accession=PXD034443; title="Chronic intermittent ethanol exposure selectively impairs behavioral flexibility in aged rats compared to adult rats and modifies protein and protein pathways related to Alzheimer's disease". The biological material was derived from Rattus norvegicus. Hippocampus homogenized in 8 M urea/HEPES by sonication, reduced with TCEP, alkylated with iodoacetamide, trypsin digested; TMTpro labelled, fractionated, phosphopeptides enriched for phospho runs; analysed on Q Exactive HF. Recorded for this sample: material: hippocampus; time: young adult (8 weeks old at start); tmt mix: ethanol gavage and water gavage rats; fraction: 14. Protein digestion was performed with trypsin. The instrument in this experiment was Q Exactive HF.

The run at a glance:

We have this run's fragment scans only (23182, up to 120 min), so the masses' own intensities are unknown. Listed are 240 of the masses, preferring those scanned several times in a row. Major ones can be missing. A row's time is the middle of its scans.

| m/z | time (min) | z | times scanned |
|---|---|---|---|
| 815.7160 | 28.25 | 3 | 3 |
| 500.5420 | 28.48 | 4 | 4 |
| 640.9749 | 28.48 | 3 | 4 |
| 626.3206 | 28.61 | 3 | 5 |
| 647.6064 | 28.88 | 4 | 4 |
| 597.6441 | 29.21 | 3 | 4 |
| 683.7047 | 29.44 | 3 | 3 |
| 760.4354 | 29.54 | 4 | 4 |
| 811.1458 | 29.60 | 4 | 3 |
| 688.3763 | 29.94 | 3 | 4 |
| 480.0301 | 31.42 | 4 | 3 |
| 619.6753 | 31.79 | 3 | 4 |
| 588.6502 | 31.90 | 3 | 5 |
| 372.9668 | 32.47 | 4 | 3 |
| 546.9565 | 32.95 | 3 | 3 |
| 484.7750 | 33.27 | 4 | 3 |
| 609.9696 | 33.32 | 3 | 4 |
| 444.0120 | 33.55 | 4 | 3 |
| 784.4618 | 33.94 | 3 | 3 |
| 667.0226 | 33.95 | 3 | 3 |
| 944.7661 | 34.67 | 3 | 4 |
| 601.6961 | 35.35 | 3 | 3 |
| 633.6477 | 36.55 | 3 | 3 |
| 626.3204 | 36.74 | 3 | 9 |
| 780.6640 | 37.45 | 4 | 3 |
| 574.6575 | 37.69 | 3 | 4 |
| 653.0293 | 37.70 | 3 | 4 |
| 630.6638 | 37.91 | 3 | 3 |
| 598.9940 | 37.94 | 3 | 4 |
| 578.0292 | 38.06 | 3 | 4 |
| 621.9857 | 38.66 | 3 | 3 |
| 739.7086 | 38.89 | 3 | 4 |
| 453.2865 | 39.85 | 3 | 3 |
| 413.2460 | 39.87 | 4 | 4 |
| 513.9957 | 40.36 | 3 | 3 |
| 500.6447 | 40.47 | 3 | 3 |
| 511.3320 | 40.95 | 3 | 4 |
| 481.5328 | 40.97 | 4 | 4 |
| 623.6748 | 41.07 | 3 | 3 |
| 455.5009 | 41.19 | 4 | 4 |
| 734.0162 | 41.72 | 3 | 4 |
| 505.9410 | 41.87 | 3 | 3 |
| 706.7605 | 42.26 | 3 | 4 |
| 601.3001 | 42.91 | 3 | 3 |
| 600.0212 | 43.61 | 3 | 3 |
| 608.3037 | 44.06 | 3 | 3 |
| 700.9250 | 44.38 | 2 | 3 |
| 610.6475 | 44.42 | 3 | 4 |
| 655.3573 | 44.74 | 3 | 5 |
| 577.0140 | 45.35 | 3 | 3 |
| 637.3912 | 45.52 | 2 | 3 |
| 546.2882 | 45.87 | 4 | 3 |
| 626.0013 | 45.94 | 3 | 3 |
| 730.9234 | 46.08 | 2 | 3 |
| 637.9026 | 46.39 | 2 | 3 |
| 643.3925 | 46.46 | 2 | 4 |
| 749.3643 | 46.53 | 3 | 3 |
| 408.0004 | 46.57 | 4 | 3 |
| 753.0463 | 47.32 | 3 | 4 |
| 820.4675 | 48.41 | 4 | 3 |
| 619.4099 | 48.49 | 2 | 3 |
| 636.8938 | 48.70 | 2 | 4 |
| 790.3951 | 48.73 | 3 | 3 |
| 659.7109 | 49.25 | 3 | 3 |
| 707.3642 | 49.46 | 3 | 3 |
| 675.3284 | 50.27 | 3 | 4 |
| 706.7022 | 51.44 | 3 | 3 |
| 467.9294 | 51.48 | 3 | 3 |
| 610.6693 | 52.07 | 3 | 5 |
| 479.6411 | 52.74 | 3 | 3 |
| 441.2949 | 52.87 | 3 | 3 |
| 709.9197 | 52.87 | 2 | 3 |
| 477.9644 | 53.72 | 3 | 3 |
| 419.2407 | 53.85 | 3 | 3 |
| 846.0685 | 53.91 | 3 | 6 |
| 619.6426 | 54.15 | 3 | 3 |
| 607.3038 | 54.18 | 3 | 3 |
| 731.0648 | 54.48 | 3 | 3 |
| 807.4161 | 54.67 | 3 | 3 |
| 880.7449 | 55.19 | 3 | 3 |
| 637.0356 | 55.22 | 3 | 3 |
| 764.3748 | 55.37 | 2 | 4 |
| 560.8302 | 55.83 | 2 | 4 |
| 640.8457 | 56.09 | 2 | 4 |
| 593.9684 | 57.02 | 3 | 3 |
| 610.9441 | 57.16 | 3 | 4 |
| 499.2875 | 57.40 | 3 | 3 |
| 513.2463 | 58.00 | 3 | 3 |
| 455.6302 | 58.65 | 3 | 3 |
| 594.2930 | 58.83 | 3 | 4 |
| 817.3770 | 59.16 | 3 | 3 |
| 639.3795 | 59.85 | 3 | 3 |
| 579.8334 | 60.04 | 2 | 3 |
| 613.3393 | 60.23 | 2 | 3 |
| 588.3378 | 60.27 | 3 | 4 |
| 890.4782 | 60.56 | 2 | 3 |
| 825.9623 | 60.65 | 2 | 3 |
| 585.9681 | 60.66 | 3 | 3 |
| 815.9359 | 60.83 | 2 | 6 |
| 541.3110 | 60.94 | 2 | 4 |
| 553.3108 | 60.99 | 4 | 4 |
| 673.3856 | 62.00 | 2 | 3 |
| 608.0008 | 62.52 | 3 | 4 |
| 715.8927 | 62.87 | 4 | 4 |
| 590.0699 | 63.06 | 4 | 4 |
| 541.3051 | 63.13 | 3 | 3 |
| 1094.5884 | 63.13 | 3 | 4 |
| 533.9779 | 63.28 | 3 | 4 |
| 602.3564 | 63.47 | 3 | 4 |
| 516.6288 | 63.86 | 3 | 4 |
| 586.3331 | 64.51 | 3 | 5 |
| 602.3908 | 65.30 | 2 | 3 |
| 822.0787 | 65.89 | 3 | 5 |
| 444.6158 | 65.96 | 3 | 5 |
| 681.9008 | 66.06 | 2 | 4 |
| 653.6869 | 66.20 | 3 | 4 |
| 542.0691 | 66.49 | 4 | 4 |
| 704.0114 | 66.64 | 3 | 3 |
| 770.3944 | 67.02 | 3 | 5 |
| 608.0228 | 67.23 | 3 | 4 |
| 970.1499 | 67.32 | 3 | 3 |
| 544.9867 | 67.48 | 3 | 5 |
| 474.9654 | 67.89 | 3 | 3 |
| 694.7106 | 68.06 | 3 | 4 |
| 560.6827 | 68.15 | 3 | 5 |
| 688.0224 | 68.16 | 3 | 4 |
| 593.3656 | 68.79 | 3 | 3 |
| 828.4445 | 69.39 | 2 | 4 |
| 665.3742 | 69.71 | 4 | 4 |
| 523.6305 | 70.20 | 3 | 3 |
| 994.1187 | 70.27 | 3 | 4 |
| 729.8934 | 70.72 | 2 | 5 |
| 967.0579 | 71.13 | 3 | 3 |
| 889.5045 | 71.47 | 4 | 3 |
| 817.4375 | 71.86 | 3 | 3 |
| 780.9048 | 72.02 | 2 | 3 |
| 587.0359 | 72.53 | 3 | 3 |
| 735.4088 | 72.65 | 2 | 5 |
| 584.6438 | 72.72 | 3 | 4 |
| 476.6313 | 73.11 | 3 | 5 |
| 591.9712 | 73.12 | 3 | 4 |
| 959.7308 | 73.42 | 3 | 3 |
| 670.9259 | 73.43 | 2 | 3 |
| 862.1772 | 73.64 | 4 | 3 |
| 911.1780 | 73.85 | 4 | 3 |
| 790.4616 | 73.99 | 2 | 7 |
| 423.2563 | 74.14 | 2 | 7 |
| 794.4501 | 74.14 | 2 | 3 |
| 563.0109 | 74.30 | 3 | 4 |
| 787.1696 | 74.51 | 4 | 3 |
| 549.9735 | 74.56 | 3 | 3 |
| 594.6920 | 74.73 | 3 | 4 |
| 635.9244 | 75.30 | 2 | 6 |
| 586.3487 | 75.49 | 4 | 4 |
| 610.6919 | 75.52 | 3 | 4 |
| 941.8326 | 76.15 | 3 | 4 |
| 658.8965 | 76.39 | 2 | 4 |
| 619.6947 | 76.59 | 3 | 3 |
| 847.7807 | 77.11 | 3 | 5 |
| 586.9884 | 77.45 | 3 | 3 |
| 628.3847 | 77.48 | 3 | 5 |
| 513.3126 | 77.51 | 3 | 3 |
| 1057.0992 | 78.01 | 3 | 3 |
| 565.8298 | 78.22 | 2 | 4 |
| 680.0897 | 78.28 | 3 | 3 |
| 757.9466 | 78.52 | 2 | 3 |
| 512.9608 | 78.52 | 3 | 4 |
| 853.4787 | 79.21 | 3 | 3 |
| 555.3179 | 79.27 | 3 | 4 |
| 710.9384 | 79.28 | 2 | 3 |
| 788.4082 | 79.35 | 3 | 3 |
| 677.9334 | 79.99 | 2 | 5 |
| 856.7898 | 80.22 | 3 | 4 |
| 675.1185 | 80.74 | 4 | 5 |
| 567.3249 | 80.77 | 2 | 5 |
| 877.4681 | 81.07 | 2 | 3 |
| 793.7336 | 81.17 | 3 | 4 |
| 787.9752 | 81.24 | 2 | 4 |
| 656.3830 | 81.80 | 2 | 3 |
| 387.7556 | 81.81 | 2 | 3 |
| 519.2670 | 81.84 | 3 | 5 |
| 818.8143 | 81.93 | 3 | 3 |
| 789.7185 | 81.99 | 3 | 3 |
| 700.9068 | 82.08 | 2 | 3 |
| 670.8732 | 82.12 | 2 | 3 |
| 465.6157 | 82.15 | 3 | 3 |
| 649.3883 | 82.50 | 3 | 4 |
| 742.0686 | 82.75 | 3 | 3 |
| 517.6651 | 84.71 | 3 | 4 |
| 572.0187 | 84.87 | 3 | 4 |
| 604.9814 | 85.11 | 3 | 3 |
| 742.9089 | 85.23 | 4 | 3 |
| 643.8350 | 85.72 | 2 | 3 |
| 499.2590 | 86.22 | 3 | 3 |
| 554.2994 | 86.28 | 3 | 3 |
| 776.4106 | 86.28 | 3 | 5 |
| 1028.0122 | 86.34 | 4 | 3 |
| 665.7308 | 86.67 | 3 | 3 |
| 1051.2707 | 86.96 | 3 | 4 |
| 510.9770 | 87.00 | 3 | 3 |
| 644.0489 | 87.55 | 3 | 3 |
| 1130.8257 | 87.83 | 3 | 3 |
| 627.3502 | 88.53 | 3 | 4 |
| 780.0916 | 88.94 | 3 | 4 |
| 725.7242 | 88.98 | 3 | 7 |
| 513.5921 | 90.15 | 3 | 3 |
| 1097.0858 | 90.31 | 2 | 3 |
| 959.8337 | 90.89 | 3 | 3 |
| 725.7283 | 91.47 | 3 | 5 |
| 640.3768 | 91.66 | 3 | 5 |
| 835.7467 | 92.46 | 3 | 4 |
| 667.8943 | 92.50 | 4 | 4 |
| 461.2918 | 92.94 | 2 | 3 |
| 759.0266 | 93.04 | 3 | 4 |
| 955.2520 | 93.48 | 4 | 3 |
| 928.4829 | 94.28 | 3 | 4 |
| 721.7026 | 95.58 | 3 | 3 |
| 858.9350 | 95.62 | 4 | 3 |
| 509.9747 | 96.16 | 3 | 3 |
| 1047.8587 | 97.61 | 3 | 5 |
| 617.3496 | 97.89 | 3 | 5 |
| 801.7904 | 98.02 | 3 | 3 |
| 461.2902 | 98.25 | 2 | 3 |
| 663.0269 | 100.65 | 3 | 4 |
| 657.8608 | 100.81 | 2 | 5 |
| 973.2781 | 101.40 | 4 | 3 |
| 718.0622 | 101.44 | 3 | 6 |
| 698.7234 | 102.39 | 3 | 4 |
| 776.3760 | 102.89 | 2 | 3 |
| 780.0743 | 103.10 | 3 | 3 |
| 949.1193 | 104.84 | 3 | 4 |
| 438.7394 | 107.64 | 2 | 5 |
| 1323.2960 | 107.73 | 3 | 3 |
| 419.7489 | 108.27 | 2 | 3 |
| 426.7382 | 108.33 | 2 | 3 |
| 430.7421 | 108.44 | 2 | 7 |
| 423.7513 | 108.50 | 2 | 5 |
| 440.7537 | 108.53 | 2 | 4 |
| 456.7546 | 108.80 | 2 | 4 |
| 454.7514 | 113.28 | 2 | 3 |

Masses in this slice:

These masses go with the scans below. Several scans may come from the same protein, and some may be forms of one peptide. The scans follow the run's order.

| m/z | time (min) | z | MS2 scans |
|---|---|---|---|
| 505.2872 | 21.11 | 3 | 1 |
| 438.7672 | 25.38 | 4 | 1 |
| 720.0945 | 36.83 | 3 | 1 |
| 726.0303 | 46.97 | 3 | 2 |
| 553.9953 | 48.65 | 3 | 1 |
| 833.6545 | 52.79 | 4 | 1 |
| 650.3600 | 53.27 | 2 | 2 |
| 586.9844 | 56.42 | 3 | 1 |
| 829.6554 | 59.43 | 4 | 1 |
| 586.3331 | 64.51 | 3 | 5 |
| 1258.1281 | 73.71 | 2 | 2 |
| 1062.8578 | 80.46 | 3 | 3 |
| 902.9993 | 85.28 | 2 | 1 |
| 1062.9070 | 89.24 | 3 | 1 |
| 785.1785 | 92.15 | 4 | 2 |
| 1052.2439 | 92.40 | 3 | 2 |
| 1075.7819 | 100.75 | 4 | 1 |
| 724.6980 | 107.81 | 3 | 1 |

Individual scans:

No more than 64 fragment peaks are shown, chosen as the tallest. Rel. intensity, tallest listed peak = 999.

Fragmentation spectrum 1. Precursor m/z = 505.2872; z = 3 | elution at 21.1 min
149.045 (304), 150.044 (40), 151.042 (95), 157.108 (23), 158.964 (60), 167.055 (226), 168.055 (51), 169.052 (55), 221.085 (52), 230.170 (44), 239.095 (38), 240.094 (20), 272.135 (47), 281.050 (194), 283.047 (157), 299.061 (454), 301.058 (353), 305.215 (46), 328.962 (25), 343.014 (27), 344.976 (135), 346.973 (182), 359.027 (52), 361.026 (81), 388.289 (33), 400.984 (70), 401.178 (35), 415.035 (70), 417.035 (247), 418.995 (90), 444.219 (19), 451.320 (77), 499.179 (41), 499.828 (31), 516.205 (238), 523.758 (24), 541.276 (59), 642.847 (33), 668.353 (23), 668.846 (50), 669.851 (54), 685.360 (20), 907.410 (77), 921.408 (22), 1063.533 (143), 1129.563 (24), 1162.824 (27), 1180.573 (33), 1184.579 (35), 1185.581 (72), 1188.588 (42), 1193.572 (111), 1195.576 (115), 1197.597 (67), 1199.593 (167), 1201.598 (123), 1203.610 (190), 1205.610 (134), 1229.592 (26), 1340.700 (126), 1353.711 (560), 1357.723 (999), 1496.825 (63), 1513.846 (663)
ID: RDEDK[+304.2071]DK[+304.2071]
ID confidence: low, 55%
Other candidates: none of these, low, 45%
Peak identities: b2 (272.135), tag ion (305.215), b3 (401.178), y1 (451.320), b4-NH3 (499.179), y3²⁺ (499.828), b4 (516.205), b6-NH3²⁺ (523.758), b6 (1063.533), p (1513.846)

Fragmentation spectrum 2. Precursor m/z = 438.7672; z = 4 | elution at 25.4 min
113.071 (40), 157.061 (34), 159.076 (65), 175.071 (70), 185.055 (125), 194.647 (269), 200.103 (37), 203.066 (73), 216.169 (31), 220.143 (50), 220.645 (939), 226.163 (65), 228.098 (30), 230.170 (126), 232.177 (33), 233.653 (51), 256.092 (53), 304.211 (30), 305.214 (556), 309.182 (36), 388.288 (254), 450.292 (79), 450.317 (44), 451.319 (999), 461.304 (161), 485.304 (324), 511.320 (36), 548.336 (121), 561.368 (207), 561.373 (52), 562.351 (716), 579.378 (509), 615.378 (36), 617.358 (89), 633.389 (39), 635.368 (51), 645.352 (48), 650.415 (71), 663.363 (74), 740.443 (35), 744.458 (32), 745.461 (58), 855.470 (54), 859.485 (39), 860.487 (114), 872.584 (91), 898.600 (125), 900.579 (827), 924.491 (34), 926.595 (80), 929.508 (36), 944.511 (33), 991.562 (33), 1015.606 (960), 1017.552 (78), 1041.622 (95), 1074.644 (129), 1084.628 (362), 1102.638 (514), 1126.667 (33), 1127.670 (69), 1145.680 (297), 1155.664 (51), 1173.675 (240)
ID: [+304.2071]-YK[+304.2071]DSAQK[+304.2071]
ID confidence: high, 99%
Peak identities: int(SA) (159.076), int(DS-CO) (175.071), int(DS-H2O) (185.055), int(AQ) (200.103), int(DS) (203.066), y1²⁺ (226.163), tag ion (305.214), y1 (451.319), int(K[+304.2071]D) (548.336), y2-H2O (561.368), y2-NH3 (562.351), y2 (579.378), int(K[+304.2071]DS-H2O) (617.358), y3-NH3 (633.389), int(K[+304.2071]DS) (635.368), y3 (650.415), a2 (872.584), b2 (900.579), b3 (1015.606), a4 (1074.644), b4-H2O (1084.628), b4 (1102.638), a5 (1145.680), b5-H2O (1155.664), b5 (1173.675)

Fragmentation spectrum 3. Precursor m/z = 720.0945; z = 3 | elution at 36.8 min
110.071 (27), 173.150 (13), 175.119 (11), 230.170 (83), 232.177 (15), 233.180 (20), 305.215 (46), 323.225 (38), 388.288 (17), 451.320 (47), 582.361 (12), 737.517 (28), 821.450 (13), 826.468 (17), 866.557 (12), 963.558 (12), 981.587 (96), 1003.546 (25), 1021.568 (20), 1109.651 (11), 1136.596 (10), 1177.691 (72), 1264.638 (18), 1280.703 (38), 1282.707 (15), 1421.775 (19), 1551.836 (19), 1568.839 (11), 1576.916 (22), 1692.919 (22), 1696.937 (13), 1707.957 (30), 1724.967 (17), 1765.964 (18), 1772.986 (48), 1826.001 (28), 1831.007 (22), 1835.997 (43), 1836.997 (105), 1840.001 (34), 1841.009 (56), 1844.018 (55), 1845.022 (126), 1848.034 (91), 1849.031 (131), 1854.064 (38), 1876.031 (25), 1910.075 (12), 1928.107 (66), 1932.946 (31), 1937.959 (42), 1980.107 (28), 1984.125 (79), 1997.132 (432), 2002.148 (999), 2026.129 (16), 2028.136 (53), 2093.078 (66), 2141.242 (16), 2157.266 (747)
ID: not identified

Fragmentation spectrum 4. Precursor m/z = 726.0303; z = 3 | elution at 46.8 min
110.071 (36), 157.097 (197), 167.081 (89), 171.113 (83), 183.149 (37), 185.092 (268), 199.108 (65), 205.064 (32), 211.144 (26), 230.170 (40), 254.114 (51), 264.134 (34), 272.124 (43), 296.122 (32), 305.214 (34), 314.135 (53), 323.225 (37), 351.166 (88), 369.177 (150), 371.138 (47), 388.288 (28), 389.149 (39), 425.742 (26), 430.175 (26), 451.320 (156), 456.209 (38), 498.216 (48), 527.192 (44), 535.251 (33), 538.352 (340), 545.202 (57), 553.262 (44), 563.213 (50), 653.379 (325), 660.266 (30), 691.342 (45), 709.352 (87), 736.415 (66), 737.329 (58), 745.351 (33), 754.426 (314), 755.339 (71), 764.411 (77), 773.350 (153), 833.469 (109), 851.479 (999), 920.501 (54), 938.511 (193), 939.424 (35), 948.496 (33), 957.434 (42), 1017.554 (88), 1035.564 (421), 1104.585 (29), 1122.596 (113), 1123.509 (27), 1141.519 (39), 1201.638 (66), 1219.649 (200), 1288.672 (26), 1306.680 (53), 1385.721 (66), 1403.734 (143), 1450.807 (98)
ID: M[+15.9949]GPSSSPIPSPSPSPTDSK[+304.2071]
ID confidence: high, 98%
Peak identities: int(PS-CO) (157.097), int(PS-H2O) (167.081), int(PT-CO) (171.113), int(PI-CO) (183.149), int(PS) (185.092), int(PT) (199.108), b2 (205.064), int(PI) (211.144), int(PSS-H2O) (254.114), int(PSS) (272.124), int(PTD-H2O) (296.122), tag ion (305.214), int(PTD) (314.135), int(PSPS) (369.177), b4-H2O (371.138), b4 (389.149), y1 (451.320), int(PSSSP) (456.209), int(PSPTD) (498.216), y2 (538.352), b6-H2O (545.202), int(PSPSPS) (553.262), b6 (563.213), y3 (653.379), b7 (660.266), b8-CH4SO (709.352), y4-H2O (736.415), a8 (745.351), y4 (754.426), b8-H2O (755.339), b8 (773.350), y5-H2O (833.469), y5 (851.479), y6-H2O (920.501), y6 (938.511), b10-H2O (939.424), b10 (957.434), y7-H2O (1017.554), y7 (1035.564), y8-H2O (1104.585), y8 (1122.596), b12-H2O (1123.509), b12 (1141.519), y9-H2O (1201.638), y9 (1219.649), y10-H2O (1288.672), y10 (1306.680), y11-H2O (1385.721), y11 (1403.734)

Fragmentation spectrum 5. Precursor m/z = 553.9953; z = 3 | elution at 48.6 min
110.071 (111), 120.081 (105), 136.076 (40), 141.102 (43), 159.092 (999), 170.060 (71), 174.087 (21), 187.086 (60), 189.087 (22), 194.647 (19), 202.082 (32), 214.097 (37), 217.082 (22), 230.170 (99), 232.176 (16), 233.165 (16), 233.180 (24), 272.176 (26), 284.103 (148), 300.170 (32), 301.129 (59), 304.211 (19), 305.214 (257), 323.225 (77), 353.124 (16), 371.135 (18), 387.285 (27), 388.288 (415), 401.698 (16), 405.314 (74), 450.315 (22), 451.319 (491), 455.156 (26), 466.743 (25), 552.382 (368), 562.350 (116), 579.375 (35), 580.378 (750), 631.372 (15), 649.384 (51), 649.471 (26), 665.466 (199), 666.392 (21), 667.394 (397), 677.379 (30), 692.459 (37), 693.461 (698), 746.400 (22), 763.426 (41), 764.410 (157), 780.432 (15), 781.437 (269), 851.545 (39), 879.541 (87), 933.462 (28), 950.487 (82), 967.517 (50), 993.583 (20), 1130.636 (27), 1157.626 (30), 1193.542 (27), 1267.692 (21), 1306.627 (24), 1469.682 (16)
ID: K[+304.2071]FIWNSEK[+304.2071]
ID confidence: medium, 65%
Other candidates: [+304.2071]-KFIWNSEK[+304.2071], very low, 15%; none of these, very low, 20%
Peak identities, taking the likeliest candidate: immonium F (120.081), immonium W (159.092), int(NS-CO) (174.087), int(SE-CO) (189.087), int(NS) (202.082), int(SE) (217.082), int(IW-CO) (272.176), int(IW) (300.170), int(WN) (301.129), tag ion (305.214), a1 (405.314), y1 (451.319), a2 (552.382), y2-H2O (562.350), b2 (580.378), y3-H2O (649.384), a3 (665.466), y3 (667.394), b3 (693.461), y4-H2O (763.426), y4-NH3 (764.410), y4 (781.437), a4 (851.545), b4 (879.541), y5-NH3 (950.487), y5 (967.517), b5 (993.583)

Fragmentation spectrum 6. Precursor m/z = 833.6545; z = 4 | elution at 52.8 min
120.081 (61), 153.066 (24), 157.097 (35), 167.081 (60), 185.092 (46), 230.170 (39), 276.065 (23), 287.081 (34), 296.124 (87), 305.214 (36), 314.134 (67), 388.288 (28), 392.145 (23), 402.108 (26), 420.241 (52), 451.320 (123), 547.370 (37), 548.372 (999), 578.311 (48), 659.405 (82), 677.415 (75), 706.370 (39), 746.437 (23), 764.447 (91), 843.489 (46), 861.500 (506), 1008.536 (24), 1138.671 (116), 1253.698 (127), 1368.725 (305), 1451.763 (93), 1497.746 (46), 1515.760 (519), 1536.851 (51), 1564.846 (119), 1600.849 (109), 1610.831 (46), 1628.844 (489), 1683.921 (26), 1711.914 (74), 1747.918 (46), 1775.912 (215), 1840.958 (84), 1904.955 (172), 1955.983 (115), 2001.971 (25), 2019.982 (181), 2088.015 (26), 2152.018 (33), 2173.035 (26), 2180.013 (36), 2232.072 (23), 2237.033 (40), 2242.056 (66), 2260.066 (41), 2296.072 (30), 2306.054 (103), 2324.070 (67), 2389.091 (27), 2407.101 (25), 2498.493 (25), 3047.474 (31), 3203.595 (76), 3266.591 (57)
ID: [+304.2071]-DSAQK[+304.2071]DDM[+15.9949]IFEDC[+57.0215]GSM[+15.9949]PSEPK[+304.2071]
ID confidence: high, 99%
Peak identities: immonium F (120.081), int(PS-CO) (157.097), int(PS-H2O) (167.081), int(PS) (185.092), int(DC[+57.0215]) (276.065), int(PSE-H2O) (296.124), tag ion (305.214), int(PSE) (314.134), int(FED) (392.145), b1 (420.241), y1 (451.320), y2 (548.372), b3 (578.311), y3-H2O (659.405), y3 (677.415), b4 (706.370), y4-H2O (746.437), y4 (764.447), y5-H2O (843.489), y5 (861.500), y6 (1008.536), b5 (1138.671), b6 (1253.698), b7 (1368.725), b8-CH4SO (1451.763), b8-H2O (1497.746), b8 (1515.760), b9-CH4SO (1564.846), a9 (1600.849), b9-H2O (1610.831), b9 (1628.844), b10-CH4SO (1711.914), a10 (1747.918), b10 (1775.912), b11-CH4SO (1840.958), b11 (1904.955), b12-CH4SO (1955.983), b12-H2O (2001.971), b12 (2019.982), a13 (2152.018), b14-CH4SO (2173.035), b13 (2180.013), b14 (2237.033), b15-CH4SO (2260.066), a15 (2296.072), b15-H2O (2306.054), b15 (2324.070), b16-CH4SO (2407.101)

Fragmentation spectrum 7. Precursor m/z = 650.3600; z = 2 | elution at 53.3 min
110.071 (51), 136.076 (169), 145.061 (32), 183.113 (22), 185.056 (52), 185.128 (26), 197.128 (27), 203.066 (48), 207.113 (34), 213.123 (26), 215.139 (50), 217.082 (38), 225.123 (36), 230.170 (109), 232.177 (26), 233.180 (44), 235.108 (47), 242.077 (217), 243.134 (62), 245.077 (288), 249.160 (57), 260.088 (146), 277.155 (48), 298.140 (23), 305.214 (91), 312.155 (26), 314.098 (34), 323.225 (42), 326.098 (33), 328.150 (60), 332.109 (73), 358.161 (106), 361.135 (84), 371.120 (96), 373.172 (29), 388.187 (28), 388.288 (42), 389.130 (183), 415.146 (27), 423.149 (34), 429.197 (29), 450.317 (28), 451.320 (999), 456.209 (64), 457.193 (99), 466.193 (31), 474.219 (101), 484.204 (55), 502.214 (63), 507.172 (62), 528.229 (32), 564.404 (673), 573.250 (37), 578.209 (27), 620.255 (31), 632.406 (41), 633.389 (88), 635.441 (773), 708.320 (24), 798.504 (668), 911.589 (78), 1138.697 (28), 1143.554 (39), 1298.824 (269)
ID: GSDELYAIK[+304.2071]
ID confidence: high, 99%
Peak identities: immonium Y (136.076), b2 (145.061), int(SD-H2O) (185.056), int(AI) (185.128), int(SD) (203.066), int(YA-CO) (207.113), int(EL-CO) (215.139), int(DE-CO) (217.082), int(EL-H2O) (225.123), int(YA) (235.108), b3-H2O (242.077), int(EL) (243.134), int(DE) (245.077), int(LY-CO) (249.160), b3 (260.088), int(LY) (277.155), tag ion (305.214), int(SDE-H2O) (314.098), int(SDE) (332.109), int(DEL) (358.161), a4 (361.135), b4-H2O (371.120), b4 (389.130), y1 (451.320), a5 (474.219), b5-H2O (484.204), b5 (502.214), y2 (564.404), y3 (635.441), y4 (798.504), y5 (911.589)

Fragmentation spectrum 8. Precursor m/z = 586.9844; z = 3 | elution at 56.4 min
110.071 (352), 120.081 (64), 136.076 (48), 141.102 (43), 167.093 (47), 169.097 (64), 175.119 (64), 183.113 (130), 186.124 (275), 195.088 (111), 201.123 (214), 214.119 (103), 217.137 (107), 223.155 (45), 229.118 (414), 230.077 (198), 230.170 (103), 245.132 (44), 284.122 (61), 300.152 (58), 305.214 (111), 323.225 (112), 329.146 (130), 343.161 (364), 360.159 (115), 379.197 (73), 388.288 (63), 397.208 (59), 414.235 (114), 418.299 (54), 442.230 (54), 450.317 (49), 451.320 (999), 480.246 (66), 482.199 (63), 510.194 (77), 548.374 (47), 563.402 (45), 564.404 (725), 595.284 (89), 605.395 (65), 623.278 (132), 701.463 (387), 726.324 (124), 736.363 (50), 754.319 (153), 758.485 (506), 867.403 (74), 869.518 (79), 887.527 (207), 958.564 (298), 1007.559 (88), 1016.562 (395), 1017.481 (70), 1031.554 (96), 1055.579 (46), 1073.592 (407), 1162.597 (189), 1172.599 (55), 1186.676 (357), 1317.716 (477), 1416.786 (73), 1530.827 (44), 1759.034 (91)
ID: LDNVMLDAEGHIK[+304.2071]
ID confidence: high, 99%
Peak identities: immonium H (110.071), int(GH-CO) (167.093), int(NV-CO) (186.124), int(GH) (195.088), a2 (201.123), int(NV) (214.119), int(ML-CO) (217.137), b2 (229.118), int(DN) (230.077), int(ML) (245.132), tag ion (305.214), int(DNV) (329.146), b3 (343.161), int(MLD) (360.159), a4 (414.235), b4 (442.230), y1 (451.320), y2 (564.404), y3 (701.463), y4 (758.485), y5-H2O (869.518), y5 (887.527), y6 (958.564), y7-H2O (1055.579), y7 (1073.592), y8 (1186.676), y9 (1317.716), y10 (1416.786), y11 (1530.827)

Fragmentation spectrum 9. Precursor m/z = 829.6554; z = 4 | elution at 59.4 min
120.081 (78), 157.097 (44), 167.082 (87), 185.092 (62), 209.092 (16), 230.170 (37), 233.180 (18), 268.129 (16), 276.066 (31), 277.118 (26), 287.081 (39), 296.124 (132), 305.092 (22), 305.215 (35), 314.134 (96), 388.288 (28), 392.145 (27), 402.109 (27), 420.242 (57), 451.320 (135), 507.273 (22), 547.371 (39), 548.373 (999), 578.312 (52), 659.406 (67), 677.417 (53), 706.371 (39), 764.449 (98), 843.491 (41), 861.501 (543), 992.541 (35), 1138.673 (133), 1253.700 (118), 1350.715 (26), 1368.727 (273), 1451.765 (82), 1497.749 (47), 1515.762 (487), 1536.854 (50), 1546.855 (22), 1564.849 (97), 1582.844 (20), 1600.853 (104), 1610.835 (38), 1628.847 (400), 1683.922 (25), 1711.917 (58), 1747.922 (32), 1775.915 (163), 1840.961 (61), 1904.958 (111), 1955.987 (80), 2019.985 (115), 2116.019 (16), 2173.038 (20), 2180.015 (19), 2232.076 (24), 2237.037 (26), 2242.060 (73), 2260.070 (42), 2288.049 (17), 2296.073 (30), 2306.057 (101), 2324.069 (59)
Relative to scan 6, the neutral mass is about 16.00 Da lighter. The peaks in common include scan 6's b13, b14, b15, y1, y2, y3, y4 and y5. Moved by the same mass: that scan's y6 to 992.541.
ID: [+304.2071]-DSAQK[+304.2071]DDM[+15.9949]IFEDC[+57.0215]GSMPSEPK[+304.2071]
ID confidence: high, 99%
Peak identities: immonium F (120.081), int(PS-CO) (157.097), int(PS-H2O) (167.082), int(PS) (185.092), int(DC[+57.0215]) (276.066), int(FE) (277.118), int(C[+57.0215]GS-H2O) (287.081), int(PSE-H2O) (296.124), int(C[+57.0215]GS) (305.092), tag ion (305.215), int(PSE) (314.134), int(FED) (392.145), b1 (420.242), y1 (451.320), b2 (507.273), y2 (548.373), b3 (578.312), y3-H2O (659.406), y3 (677.417), b4 (706.371), y4 (764.449), y5-H2O (843.491), y5 (861.501), y6 (992.541), b5 (1138.673), b6 (1253.700), b7-H2O (1350.715), b7 (1368.727), b8-CH4SO (1451.765), b8-H2O (1497.749), b8 (1515.762), b9-CH4SO (1564.849), a9 (1600.853), b9-H2O (1610.835), b9 (1628.847), b10-CH4SO (1711.917), a10 (1747.922), b10 (1775.915), b11-CH4SO (1840.961), b11 (1904.958), b12-CH4SO (1955.987), b12 (2019.985), b13-CH4SO (2116.019), b14-CH4SO (2173.038), b13 (2180.015), b14 (2237.037), b15-CH4SO (2260.070), a15 (2296.073), b15-H2O (2306.057), b15 (2324.069)

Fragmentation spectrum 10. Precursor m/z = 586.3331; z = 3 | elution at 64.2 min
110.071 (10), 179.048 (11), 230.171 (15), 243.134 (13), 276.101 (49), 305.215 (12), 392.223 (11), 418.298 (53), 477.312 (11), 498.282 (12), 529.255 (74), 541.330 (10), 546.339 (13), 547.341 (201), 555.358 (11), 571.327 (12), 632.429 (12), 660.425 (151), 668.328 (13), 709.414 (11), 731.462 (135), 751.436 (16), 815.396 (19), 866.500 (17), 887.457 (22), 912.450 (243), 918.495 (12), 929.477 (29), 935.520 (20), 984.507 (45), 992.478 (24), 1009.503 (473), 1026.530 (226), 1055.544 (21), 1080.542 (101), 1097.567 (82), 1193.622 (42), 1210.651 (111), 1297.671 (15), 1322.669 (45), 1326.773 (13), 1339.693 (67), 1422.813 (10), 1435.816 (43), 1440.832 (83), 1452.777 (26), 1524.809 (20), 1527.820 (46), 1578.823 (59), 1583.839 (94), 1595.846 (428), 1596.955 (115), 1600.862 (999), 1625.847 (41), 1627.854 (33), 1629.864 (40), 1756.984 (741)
ID: [+304.2071]-LEIAPPFRPRPC[+57.0215]
ID confidence: high, 99%
Peak identities: y1 (179.048), int(EI) (243.134), y2 (276.101), tag ion (305.215), b1 (418.298), int(PPFR) (498.282), y4 (529.255), b2 (547.341), a3 (632.429), b3 (660.425), y5-NH3 (668.328), b4 (731.462), int(PPFRPR) (751.436), y6-NH3 (815.396), y7-NH3 (912.450), y7 (929.477), y8-NH3 (1009.503), y8 (1026.530), y9-NH3 (1080.542), y9 (1097.567), y10-NH3 (1193.622), y10 (1210.651), y11-NH3 (1322.669), y11 (1339.693), p (1756.984)

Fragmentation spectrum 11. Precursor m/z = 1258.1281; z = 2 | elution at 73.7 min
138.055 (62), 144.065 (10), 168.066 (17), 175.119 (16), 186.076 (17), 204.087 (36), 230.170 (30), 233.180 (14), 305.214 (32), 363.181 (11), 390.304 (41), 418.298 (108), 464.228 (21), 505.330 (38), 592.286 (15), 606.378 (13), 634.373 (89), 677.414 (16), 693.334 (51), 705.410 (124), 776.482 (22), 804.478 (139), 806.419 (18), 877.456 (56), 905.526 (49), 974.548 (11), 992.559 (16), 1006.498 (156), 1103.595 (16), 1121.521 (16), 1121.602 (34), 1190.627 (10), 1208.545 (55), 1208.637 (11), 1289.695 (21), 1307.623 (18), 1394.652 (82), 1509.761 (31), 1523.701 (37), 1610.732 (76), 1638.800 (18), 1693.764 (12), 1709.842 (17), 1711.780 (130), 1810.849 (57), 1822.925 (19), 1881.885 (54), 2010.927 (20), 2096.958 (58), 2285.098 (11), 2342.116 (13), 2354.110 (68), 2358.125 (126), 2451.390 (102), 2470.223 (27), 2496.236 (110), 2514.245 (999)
ID: [+304.2071]-LSEAVTSESVSDEAITQTMGR
ID confidence: high, 99%
Peak identities: y1 (175.119), tag ion (305.214), y3 (363.181), a1 (390.304), b1 (418.298), y4 (464.228), b2 (505.330), y5 (592.286), a3 (606.378), b3 (634.373), a4 (677.414), y6 (693.334), b4 (705.410), a5 (776.482), b5 (804.478), y7 (806.419), y8 (877.456), b6 (905.526), b7-H2O (974.548), b7 (992.559), y9 (1006.498), b8-H2O (1103.595), y10 (1121.521), b8 (1121.602), b9-H2O (1190.627), b9 (1208.637), b10-H2O (1289.695), y12 (1307.623), y13 (1394.652), b12 (1509.761), y14 (1523.701), y15 (1610.732), b13 (1638.800), y16-H2O (1693.764), b14 (1709.842), y16 (1711.780), y17 (1810.849), b15 (1822.925), y18 (1881.885), y19 (2010.927)

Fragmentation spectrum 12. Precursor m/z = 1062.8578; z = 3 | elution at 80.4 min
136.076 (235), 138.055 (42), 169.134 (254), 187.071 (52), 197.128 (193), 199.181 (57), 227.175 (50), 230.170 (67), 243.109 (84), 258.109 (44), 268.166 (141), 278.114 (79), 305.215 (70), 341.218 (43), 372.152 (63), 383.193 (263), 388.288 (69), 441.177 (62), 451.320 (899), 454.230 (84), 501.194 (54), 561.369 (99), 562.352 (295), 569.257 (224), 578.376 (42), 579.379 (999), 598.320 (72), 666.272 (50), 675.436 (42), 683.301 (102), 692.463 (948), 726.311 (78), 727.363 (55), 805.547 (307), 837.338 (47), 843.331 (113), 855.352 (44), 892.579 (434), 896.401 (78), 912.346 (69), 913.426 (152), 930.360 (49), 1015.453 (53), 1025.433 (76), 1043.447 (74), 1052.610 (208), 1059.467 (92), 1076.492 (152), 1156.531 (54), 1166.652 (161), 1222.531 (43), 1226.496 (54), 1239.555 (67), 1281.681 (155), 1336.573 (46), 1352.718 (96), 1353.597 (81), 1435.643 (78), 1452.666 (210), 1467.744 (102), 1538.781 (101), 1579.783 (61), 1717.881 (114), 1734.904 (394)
ID: LLNQEEGEYYNVPVADADNC[+57.0215]SLLQK[+304.2071]
ID confidence: high, 99%
Peak identities: immonium Y (136.076), int(VP-CO) (169.134), int(EG) (187.071), int(VP) (197.128), a2 (199.181), b2 (227.175), int(NQ) (243.109), int(QE) (258.109), int(PVA) (268.166), int(YN) (278.114), tag ion (305.215), b3 (341.218), int(NQE) (372.152), int(PVAD) (383.193), int(YYN) (441.177), y1 (451.320), int(PVADA) (454.230), int(NQEE) (501.194), y2-H2O (561.369), y2-NH3 (562.352), int(PVADAD) (569.257), y2 (579.379), b5 (598.320), y3-NH3 (675.436), y3 (692.463), b6 (727.363), y4 (805.547), y5 (892.579), b8-NH3 (896.401), b8 (913.426), y6 (1052.610), b9-NH3 (1059.467), b9 (1076.492), y7 (1166.652), b10-NH3 (1222.531), b10 (1239.555), y8 (1281.681), b11-NH3 (1336.573), y9 (1352.718), b11 (1353.597), b12-NH3 (1435.643), b12 (1452.666), y10 (1467.744), y11 (1538.781), y13-NH3 (1717.881), y13 (1734.904)

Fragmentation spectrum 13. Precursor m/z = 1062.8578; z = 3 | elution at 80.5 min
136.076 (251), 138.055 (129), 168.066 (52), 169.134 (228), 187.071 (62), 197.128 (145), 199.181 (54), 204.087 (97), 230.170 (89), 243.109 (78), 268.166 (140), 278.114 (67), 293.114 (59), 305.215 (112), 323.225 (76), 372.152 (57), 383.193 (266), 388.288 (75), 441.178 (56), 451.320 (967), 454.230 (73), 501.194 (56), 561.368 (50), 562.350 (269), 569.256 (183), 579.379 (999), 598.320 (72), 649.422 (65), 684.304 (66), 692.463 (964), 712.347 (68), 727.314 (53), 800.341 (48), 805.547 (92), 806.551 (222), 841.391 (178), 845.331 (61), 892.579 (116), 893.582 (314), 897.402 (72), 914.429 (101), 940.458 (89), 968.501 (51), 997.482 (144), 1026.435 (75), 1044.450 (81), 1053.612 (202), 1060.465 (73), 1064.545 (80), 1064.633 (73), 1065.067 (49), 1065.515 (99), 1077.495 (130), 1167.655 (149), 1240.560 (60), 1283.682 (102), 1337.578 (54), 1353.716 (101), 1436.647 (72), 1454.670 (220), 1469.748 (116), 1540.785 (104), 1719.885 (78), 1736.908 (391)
The same precursor as scan 12 and at about the same time. Recurring here: that scan's b5, y1, y2, y3, y4 and y5.
ID: LLNQEEGEYYNVPVADADNC[+57.0215]SLLQK[+304.2071]
ID confidence: fairly high, 90%
Peak identities: immonium Y (136.076), a2 (199.181), int(PVA) (268.166), tag ion (305.215), int(NQE) (372.152), int(PVAD) (383.193), int(YYN) (441.178), y1 (451.320), int(PVADA) (454.230), int(NQEE) (501.194), y2-H2O (561.368), y2-NH3 (562.350), int(PVADAD) (569.256), y2 (579.379), b5 (598.320), y3 (692.463), y4 (805.547), y5 (892.579)

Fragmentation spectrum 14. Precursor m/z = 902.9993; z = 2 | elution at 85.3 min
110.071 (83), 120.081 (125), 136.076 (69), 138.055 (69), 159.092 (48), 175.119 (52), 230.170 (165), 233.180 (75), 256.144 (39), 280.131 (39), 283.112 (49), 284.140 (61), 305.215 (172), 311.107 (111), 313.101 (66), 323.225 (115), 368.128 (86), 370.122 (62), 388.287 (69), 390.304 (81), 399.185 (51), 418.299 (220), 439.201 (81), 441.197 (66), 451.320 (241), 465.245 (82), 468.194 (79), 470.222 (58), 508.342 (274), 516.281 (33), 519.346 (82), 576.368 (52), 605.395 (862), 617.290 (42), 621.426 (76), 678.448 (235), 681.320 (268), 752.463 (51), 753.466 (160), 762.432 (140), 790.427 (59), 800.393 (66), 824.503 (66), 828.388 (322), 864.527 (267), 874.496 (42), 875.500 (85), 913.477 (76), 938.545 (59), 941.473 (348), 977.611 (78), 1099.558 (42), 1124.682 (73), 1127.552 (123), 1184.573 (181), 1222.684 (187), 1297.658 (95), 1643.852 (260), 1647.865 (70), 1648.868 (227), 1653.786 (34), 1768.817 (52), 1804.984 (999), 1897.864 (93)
ID: [+304.2071]-C[+57.0215]TDFIWGIGK[+304.2071]
ID confidence: high, 99%
Peak identities: immonium F (120.081), immonium W (159.092), tag ion (305.215), y1 (451.320), b1 (465.245), y2 (508.342), y3 (621.426), y4 (678.448), b3 (681.320), a4 (800.393), b4 (828.388), y5 (864.527), a5 (913.477), b5 (941.473), y6 (977.611), a6 (1099.558), y7 (1124.682), b6 (1127.552), b7 (1184.573), y8-NH3 (1222.684), b8 (1297.658), p (1804.984)

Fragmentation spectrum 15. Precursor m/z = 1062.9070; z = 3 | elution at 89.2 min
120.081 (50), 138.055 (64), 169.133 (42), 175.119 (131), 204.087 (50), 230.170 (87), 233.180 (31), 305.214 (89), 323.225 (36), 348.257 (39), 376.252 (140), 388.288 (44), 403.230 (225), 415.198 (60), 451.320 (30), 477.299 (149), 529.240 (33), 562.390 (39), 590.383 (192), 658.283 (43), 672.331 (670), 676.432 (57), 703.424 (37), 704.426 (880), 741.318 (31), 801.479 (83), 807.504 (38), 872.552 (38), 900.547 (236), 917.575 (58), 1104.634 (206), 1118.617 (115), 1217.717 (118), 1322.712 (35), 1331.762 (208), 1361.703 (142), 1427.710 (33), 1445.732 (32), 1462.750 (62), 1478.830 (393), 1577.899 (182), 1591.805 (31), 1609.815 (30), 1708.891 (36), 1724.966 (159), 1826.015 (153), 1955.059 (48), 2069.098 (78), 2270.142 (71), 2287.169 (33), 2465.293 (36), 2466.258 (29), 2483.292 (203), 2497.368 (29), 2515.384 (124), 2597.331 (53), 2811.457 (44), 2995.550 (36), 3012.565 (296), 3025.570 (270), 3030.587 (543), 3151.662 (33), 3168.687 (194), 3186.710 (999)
ID: [+304.2071]-ATLNPVW[+31.9898]NETFVFNLK[+304.2071]PGDVER
ID confidence: fairly high, 90%
Peak identities: immonium F (120.081), y1 (175.119), tag ion (305.214), a1 (348.257), b1 (376.252), y3 (403.230), int(PVW[+31.9898]) (415.198), b2 (477.299), int(NPVW[+31.9898]) (529.240), a3 (562.390), b3 (590.383), int(PVW[+31.9898]NE) (658.283), y6 (672.331), a4 (676.432), b4 (704.426), b5 (801.479), int(FNLK[+304.2071]) (807.504), a6 (872.552), b6 (900.547), y7 (1104.634), b7 (1118.617), y8 (1217.717), y9 (1331.762), b9 (1361.703), b10-NH3 (1445.732), b10 (1462.750), y10 (1478.830), y11 (1577.899), b11-H2O (1591.805), b11 (1609.815), b12 (1708.891), y12 (1724.966), y13 (1826.015), y14 (1955.059), y15 (2069.098), y16-NH3 (2270.142), y16 (2287.169), y18-H2O (2465.293), y18-NH3 (2466.258), y18 (2483.292), b16-H2O (2497.368), b16 (2515.384), y19 (2597.331), y21 (2811.457), b21-NH3 (2995.550), p (3186.710)

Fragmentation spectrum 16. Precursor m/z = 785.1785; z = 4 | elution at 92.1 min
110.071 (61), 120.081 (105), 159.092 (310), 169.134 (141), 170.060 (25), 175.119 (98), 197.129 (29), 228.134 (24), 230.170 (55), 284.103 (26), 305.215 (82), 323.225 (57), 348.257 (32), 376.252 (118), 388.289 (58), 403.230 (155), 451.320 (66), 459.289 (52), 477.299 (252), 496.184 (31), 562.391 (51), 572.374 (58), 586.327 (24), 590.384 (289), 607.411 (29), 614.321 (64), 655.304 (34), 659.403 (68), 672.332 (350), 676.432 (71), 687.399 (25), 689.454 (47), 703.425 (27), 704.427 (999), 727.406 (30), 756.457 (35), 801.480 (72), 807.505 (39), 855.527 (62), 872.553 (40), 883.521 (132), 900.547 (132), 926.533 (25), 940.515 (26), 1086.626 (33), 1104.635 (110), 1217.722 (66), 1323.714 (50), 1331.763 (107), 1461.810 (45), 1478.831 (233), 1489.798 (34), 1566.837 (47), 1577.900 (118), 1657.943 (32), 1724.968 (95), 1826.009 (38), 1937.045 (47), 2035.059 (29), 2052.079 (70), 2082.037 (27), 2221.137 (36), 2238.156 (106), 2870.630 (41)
Against scan 15, the neutral mass is about 49.01 Da lighter. Recurring here: scan 15's y6, y7, y8, y9, y10, y11, y12 and y13. Moved by the same mass: that scan's y16 to 2238.156.
ID: [+304.2071]-ATLNPVWN[-17.0265]ETFVFNLK[+304.2071]PGDVER
ID confidence: medium, 75%
Other candidates: none of these, very low, 25%
Peak identities: immonium F (120.081), immonium W (159.092), int(PV-CO) (169.134), y1 (175.119), int(PV) (197.129), int(LN) (228.134), int(WN[-17.0265]) (284.103), tag ion (305.215), a1 (348.257), b1 (376.252), y3 (403.230), b2-H2O (459.289), b2 (477.299), a3 (562.391), b3-H2O (572.374), b3 (590.384), y6-NH3 (655.304), y6 (672.332), a4 (676.432), b4-NH3 (687.399), b4 (704.427), b5 (801.480), int(FNLK[+304.2071]) (807.505), a6 (872.553), b6-NH3 (883.521), b6 (900.547), b7 (1086.626), y7 (1104.635), y8 (1217.722), y9 (1331.763), y10-NH3 (1461.810), y10 (1478.831), y11 (1577.900), y12 (1724.968), y13 (1826.009), y14-H2O (1937.045), y15-NH3 (2035.059), y15 (2052.079), y16-NH3 (2221.137), y16 (2238.156)

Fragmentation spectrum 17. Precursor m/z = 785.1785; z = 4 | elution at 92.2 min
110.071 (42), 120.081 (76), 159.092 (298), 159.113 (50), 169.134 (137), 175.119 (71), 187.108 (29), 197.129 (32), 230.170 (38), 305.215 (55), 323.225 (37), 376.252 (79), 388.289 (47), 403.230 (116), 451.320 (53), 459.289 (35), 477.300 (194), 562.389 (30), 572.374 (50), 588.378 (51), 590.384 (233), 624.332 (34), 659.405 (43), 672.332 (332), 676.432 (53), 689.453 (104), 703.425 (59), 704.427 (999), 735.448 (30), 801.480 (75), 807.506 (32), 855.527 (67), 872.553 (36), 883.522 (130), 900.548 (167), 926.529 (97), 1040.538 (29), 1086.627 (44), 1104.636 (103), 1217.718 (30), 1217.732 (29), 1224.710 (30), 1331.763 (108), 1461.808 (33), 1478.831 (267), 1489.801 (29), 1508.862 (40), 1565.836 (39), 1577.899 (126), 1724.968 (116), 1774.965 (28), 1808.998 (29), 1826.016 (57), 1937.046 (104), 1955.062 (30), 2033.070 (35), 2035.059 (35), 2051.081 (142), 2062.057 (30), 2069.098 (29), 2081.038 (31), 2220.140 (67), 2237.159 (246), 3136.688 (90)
ID: not identified

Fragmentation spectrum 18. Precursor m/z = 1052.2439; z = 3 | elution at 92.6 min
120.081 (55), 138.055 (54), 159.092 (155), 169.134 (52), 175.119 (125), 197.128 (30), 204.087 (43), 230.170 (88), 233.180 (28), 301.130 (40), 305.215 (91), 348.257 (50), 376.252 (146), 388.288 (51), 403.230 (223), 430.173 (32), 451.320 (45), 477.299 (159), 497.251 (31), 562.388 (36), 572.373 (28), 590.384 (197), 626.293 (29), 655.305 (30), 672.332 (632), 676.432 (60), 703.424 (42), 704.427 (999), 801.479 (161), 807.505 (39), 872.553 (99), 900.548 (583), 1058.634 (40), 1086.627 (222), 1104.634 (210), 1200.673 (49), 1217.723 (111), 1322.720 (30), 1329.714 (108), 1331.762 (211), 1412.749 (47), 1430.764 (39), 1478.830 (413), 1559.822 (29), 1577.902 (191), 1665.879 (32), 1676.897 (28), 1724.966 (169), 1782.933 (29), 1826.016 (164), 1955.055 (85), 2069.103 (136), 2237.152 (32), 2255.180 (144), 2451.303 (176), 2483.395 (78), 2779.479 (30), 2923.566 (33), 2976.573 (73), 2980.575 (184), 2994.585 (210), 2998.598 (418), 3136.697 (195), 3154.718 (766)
Against scan 15, the neutral mass is about 31.99 Da lighter. Recurring here: that scan's y8, y9, y10, y11, y12, y13, y14 and y15. Moved by the same mass: that scan's b7 to 1086.627, b9 to 1329.714, b10 to 1430.764, b12 to 1676.897, b16 to 2483.395.
ID: [+304.2071]-ATLNPVWNETFVFNLK[+304.2071]PGDVER
ID confidence: high, 99%
Peak identities: immonium F (120.081), immonium W (159.092), int(PV-CO) (169.134), y1 (175.119), int(PV) (197.128), int(WN) (301.130), tag ion (305.215), a1 (348.257), b1 (376.252), y3 (403.230), int(WNE) (430.173), b2 (477.299), int(NPVW) (497.251), a3 (562.388), b3-H2O (572.373), b3 (590.384), int(PVWNE) (626.293), y6-NH3 (655.305), y6 (672.332), a4 (676.432), b4 (704.427), b5 (801.479), int(FNLK[+304.2071]) (807.505), a6 (872.553), b6 (900.548), a7 (1058.634), b7 (1086.627), y7 (1104.634), b8 (1200.673), y8 (1217.723), b9 (1329.714), y9 (1331.762), b10-H2O (1412.749), b10 (1430.764), y10 (1478.830), b11-H2O (1559.822), y11 (1577.902), b12 (1676.897), y12 (1724.966), y13 (1826.016), y14 (1955.055), y15 (2069.103), y16-H2O (2237.152), y16 (2255.180), y18 (2451.303), b16 (2483.395), y21 (2779.479), p (3154.718)

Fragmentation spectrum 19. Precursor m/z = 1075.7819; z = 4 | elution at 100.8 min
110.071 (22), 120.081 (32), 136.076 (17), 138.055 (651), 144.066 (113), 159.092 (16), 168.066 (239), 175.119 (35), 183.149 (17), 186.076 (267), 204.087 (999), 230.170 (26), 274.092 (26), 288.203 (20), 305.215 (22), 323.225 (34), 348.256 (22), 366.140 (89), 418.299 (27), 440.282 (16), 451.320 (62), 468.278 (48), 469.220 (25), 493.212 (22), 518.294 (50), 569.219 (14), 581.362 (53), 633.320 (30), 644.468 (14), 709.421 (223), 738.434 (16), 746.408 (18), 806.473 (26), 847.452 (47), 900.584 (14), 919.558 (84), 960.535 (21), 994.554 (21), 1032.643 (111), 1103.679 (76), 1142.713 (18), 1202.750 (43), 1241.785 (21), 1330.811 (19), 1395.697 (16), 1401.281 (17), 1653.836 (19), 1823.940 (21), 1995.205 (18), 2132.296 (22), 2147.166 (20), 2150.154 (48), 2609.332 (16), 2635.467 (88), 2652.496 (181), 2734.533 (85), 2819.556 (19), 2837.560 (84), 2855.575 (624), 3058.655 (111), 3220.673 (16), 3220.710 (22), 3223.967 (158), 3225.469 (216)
ID: [+304.2071]-YLQPLLAVQFTNLTLDTEIR, glycosylated (about 1648 Da of glycan, composition uncertain)
ID confidence: fairly high, 90%
Peak identities: immonium F (120.081), immonium Y (136.076), oxonium HexNAc fragment (138.055), oxonium HexNAc fragment (144.066), oxonium HexNAc-2H2O (168.066), y1 (175.119), oxonium HexNAc-H2O (186.076), oxonium HexNAc (204.087), y2 (288.203), tag ion (305.215), oxonium HexHexNAc (366.140), a1 (440.282), b1 (468.278), y4 (518.294), b2 (581.362), y5 (633.320), b3 (709.421), y6 (746.408), b4 (806.473), y7 (847.452), b5 (919.558), y8 (960.535), b6 (1032.643), b7 (1103.679), b8 (1202.750), b9 (1330.811), Y0 (2652.496), Y1 (2855.575), Y2 (3058.655), Y3 (3220.710)

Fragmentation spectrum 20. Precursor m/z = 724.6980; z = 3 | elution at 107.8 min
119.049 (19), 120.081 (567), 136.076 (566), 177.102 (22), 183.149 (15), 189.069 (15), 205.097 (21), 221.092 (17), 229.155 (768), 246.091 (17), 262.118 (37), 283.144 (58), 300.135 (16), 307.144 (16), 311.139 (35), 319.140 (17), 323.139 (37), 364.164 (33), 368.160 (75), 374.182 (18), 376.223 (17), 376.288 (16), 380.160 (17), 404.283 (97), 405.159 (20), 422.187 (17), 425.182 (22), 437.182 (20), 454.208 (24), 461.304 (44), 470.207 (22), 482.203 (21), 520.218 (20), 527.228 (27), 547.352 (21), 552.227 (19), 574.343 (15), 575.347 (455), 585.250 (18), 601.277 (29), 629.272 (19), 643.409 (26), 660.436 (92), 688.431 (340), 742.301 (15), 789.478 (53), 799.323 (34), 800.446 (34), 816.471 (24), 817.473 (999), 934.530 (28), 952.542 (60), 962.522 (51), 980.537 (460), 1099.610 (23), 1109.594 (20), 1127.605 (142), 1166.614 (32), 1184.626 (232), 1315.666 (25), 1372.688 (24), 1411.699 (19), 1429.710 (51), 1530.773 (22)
ID: [+304.2071]-VGNIEYFGMGGFYGFPL
ID confidence: high, 99%
Peak identities: immonium F (120.081), immonium Y (136.076), int(FG-CO) (177.102), int(GM) (189.069), int(FG) (205.097), int(YG) (221.092), y2 (229.155), int(GMG) (246.091), int(GGF) (262.118), int(YF-CO) (283.144), int(YF) (311.139), int(YFG) (368.160), y3 (376.223), a1 (376.288), b1 (404.283), int(GGFY) (425.182), b2 (461.304), a3 (547.352), b3 (575.347), a4 (660.436), b4 (688.431), a5 (789.478), b5-NH3 (800.446), b5 (817.473), a6 (952.542), b6-H2O (962.522), b6 (980.537), a7 (1099.610), b7-H2O (1109.594), b7 (1127.605), b8-H2O (1166.614), b8 (1184.626), b9 (1315.666), b10 (1372.688), b11-H2O (1411.699), b11 (1429.710)

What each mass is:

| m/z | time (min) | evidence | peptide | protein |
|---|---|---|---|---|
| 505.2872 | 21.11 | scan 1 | RDEDK[+304.2071]DK[+304.2071] (uncertain) | Atp1b1, if the peptide is right |
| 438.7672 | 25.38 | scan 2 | [+304.2071]-YK[+304.2071]DSAQK[+304.2071] | Atp1b1 |
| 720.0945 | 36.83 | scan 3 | no label | - |
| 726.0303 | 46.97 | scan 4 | M[+15.9949]GPSSSPIPSPSPSPTDSK[+304.2071] | Prkcg |
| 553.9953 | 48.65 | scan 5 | K[+304.2071]FIWNSEK[+304.2071] (site uncertain) | Atp1b1 |
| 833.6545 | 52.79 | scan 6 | [+304.2071]-DSAQK[+304.2071]DDM[+15.9949]IFEDC[+57.0215]GSM[+15.9949]PSEPK[+304.2071] | Atp1b1 |
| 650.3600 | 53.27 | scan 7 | GSDELYAIK[+304.2071] | Prkcg |
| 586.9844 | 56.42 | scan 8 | LDNVMLDAEGHIK[+304.2071] | Prkcg |
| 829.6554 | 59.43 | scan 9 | [+304.2071]-DSAQK[+304.2071]DDM[+15.9949]IFEDC[+57.0215]GSMPSEPK[+304.2071] | Atp1b1 |
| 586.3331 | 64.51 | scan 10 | [+304.2071]-LEIAPPFRPRPC[+57.0215] | Prkcg |
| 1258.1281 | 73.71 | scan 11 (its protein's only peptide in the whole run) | [+304.2071]-LSEAVTSESVSDEAITQTMGR | Thnsl2 (rests on one peptide) |
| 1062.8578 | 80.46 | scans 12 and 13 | LLNQEEGEYYNVPVADADNC[+57.0215]SLLQK[+304.2071] | Prkcg |
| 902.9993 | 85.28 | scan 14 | [+304.2071]-C[+57.0215]TDFIWGIGK[+304.2071] | Prkcg |
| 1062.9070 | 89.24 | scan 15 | [+304.2071]-ATLNPVW[+31.9898]NETFVFNLK[+304.2071]PGDVER | Prkcg |
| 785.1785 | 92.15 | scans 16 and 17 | [+304.2071]-ATLNPVWN[-17.0265]ETFVFNLK[+304.2071]PGDVER (uncertain) | Prkcg, if the peptide is right |
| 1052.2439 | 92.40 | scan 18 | [+304.2071]-ATLNPVWNETFVFNLK[+304.2071]PGDVER | Prkcg |
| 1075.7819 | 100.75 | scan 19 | [+304.2071]-YLQPLLAVQFTNLTLDTEIR plus an N-glycan near 1648 Da; its composition is open | Atp1b1 |
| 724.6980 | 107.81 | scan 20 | [+304.2071]-VGNIEYFGMGGFYGFPL | Atp1b1 |

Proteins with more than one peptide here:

- Scans 2, 5, 6, 9, 19 and 20: 5 peptides of Sodium/potassium-transporting ATPase subunit beta-1 (Atp1b1, P07340). These scans cover residues 14-21, 112-134, 225-241 and 255-274 of its 304 residues. Scan 1 may belong here too.
- Scans 4, 7, 8, 10, 12, 13, 14, 15 and 18: 7 peptides of Protein kinase C gamma type (Prkcg, P63319). These scans cover residues 52-61, 217-238, 277-301, 317-335, 372-380, 483-495 and 625-636 of its 697 residues. Scan 16 may belong here too.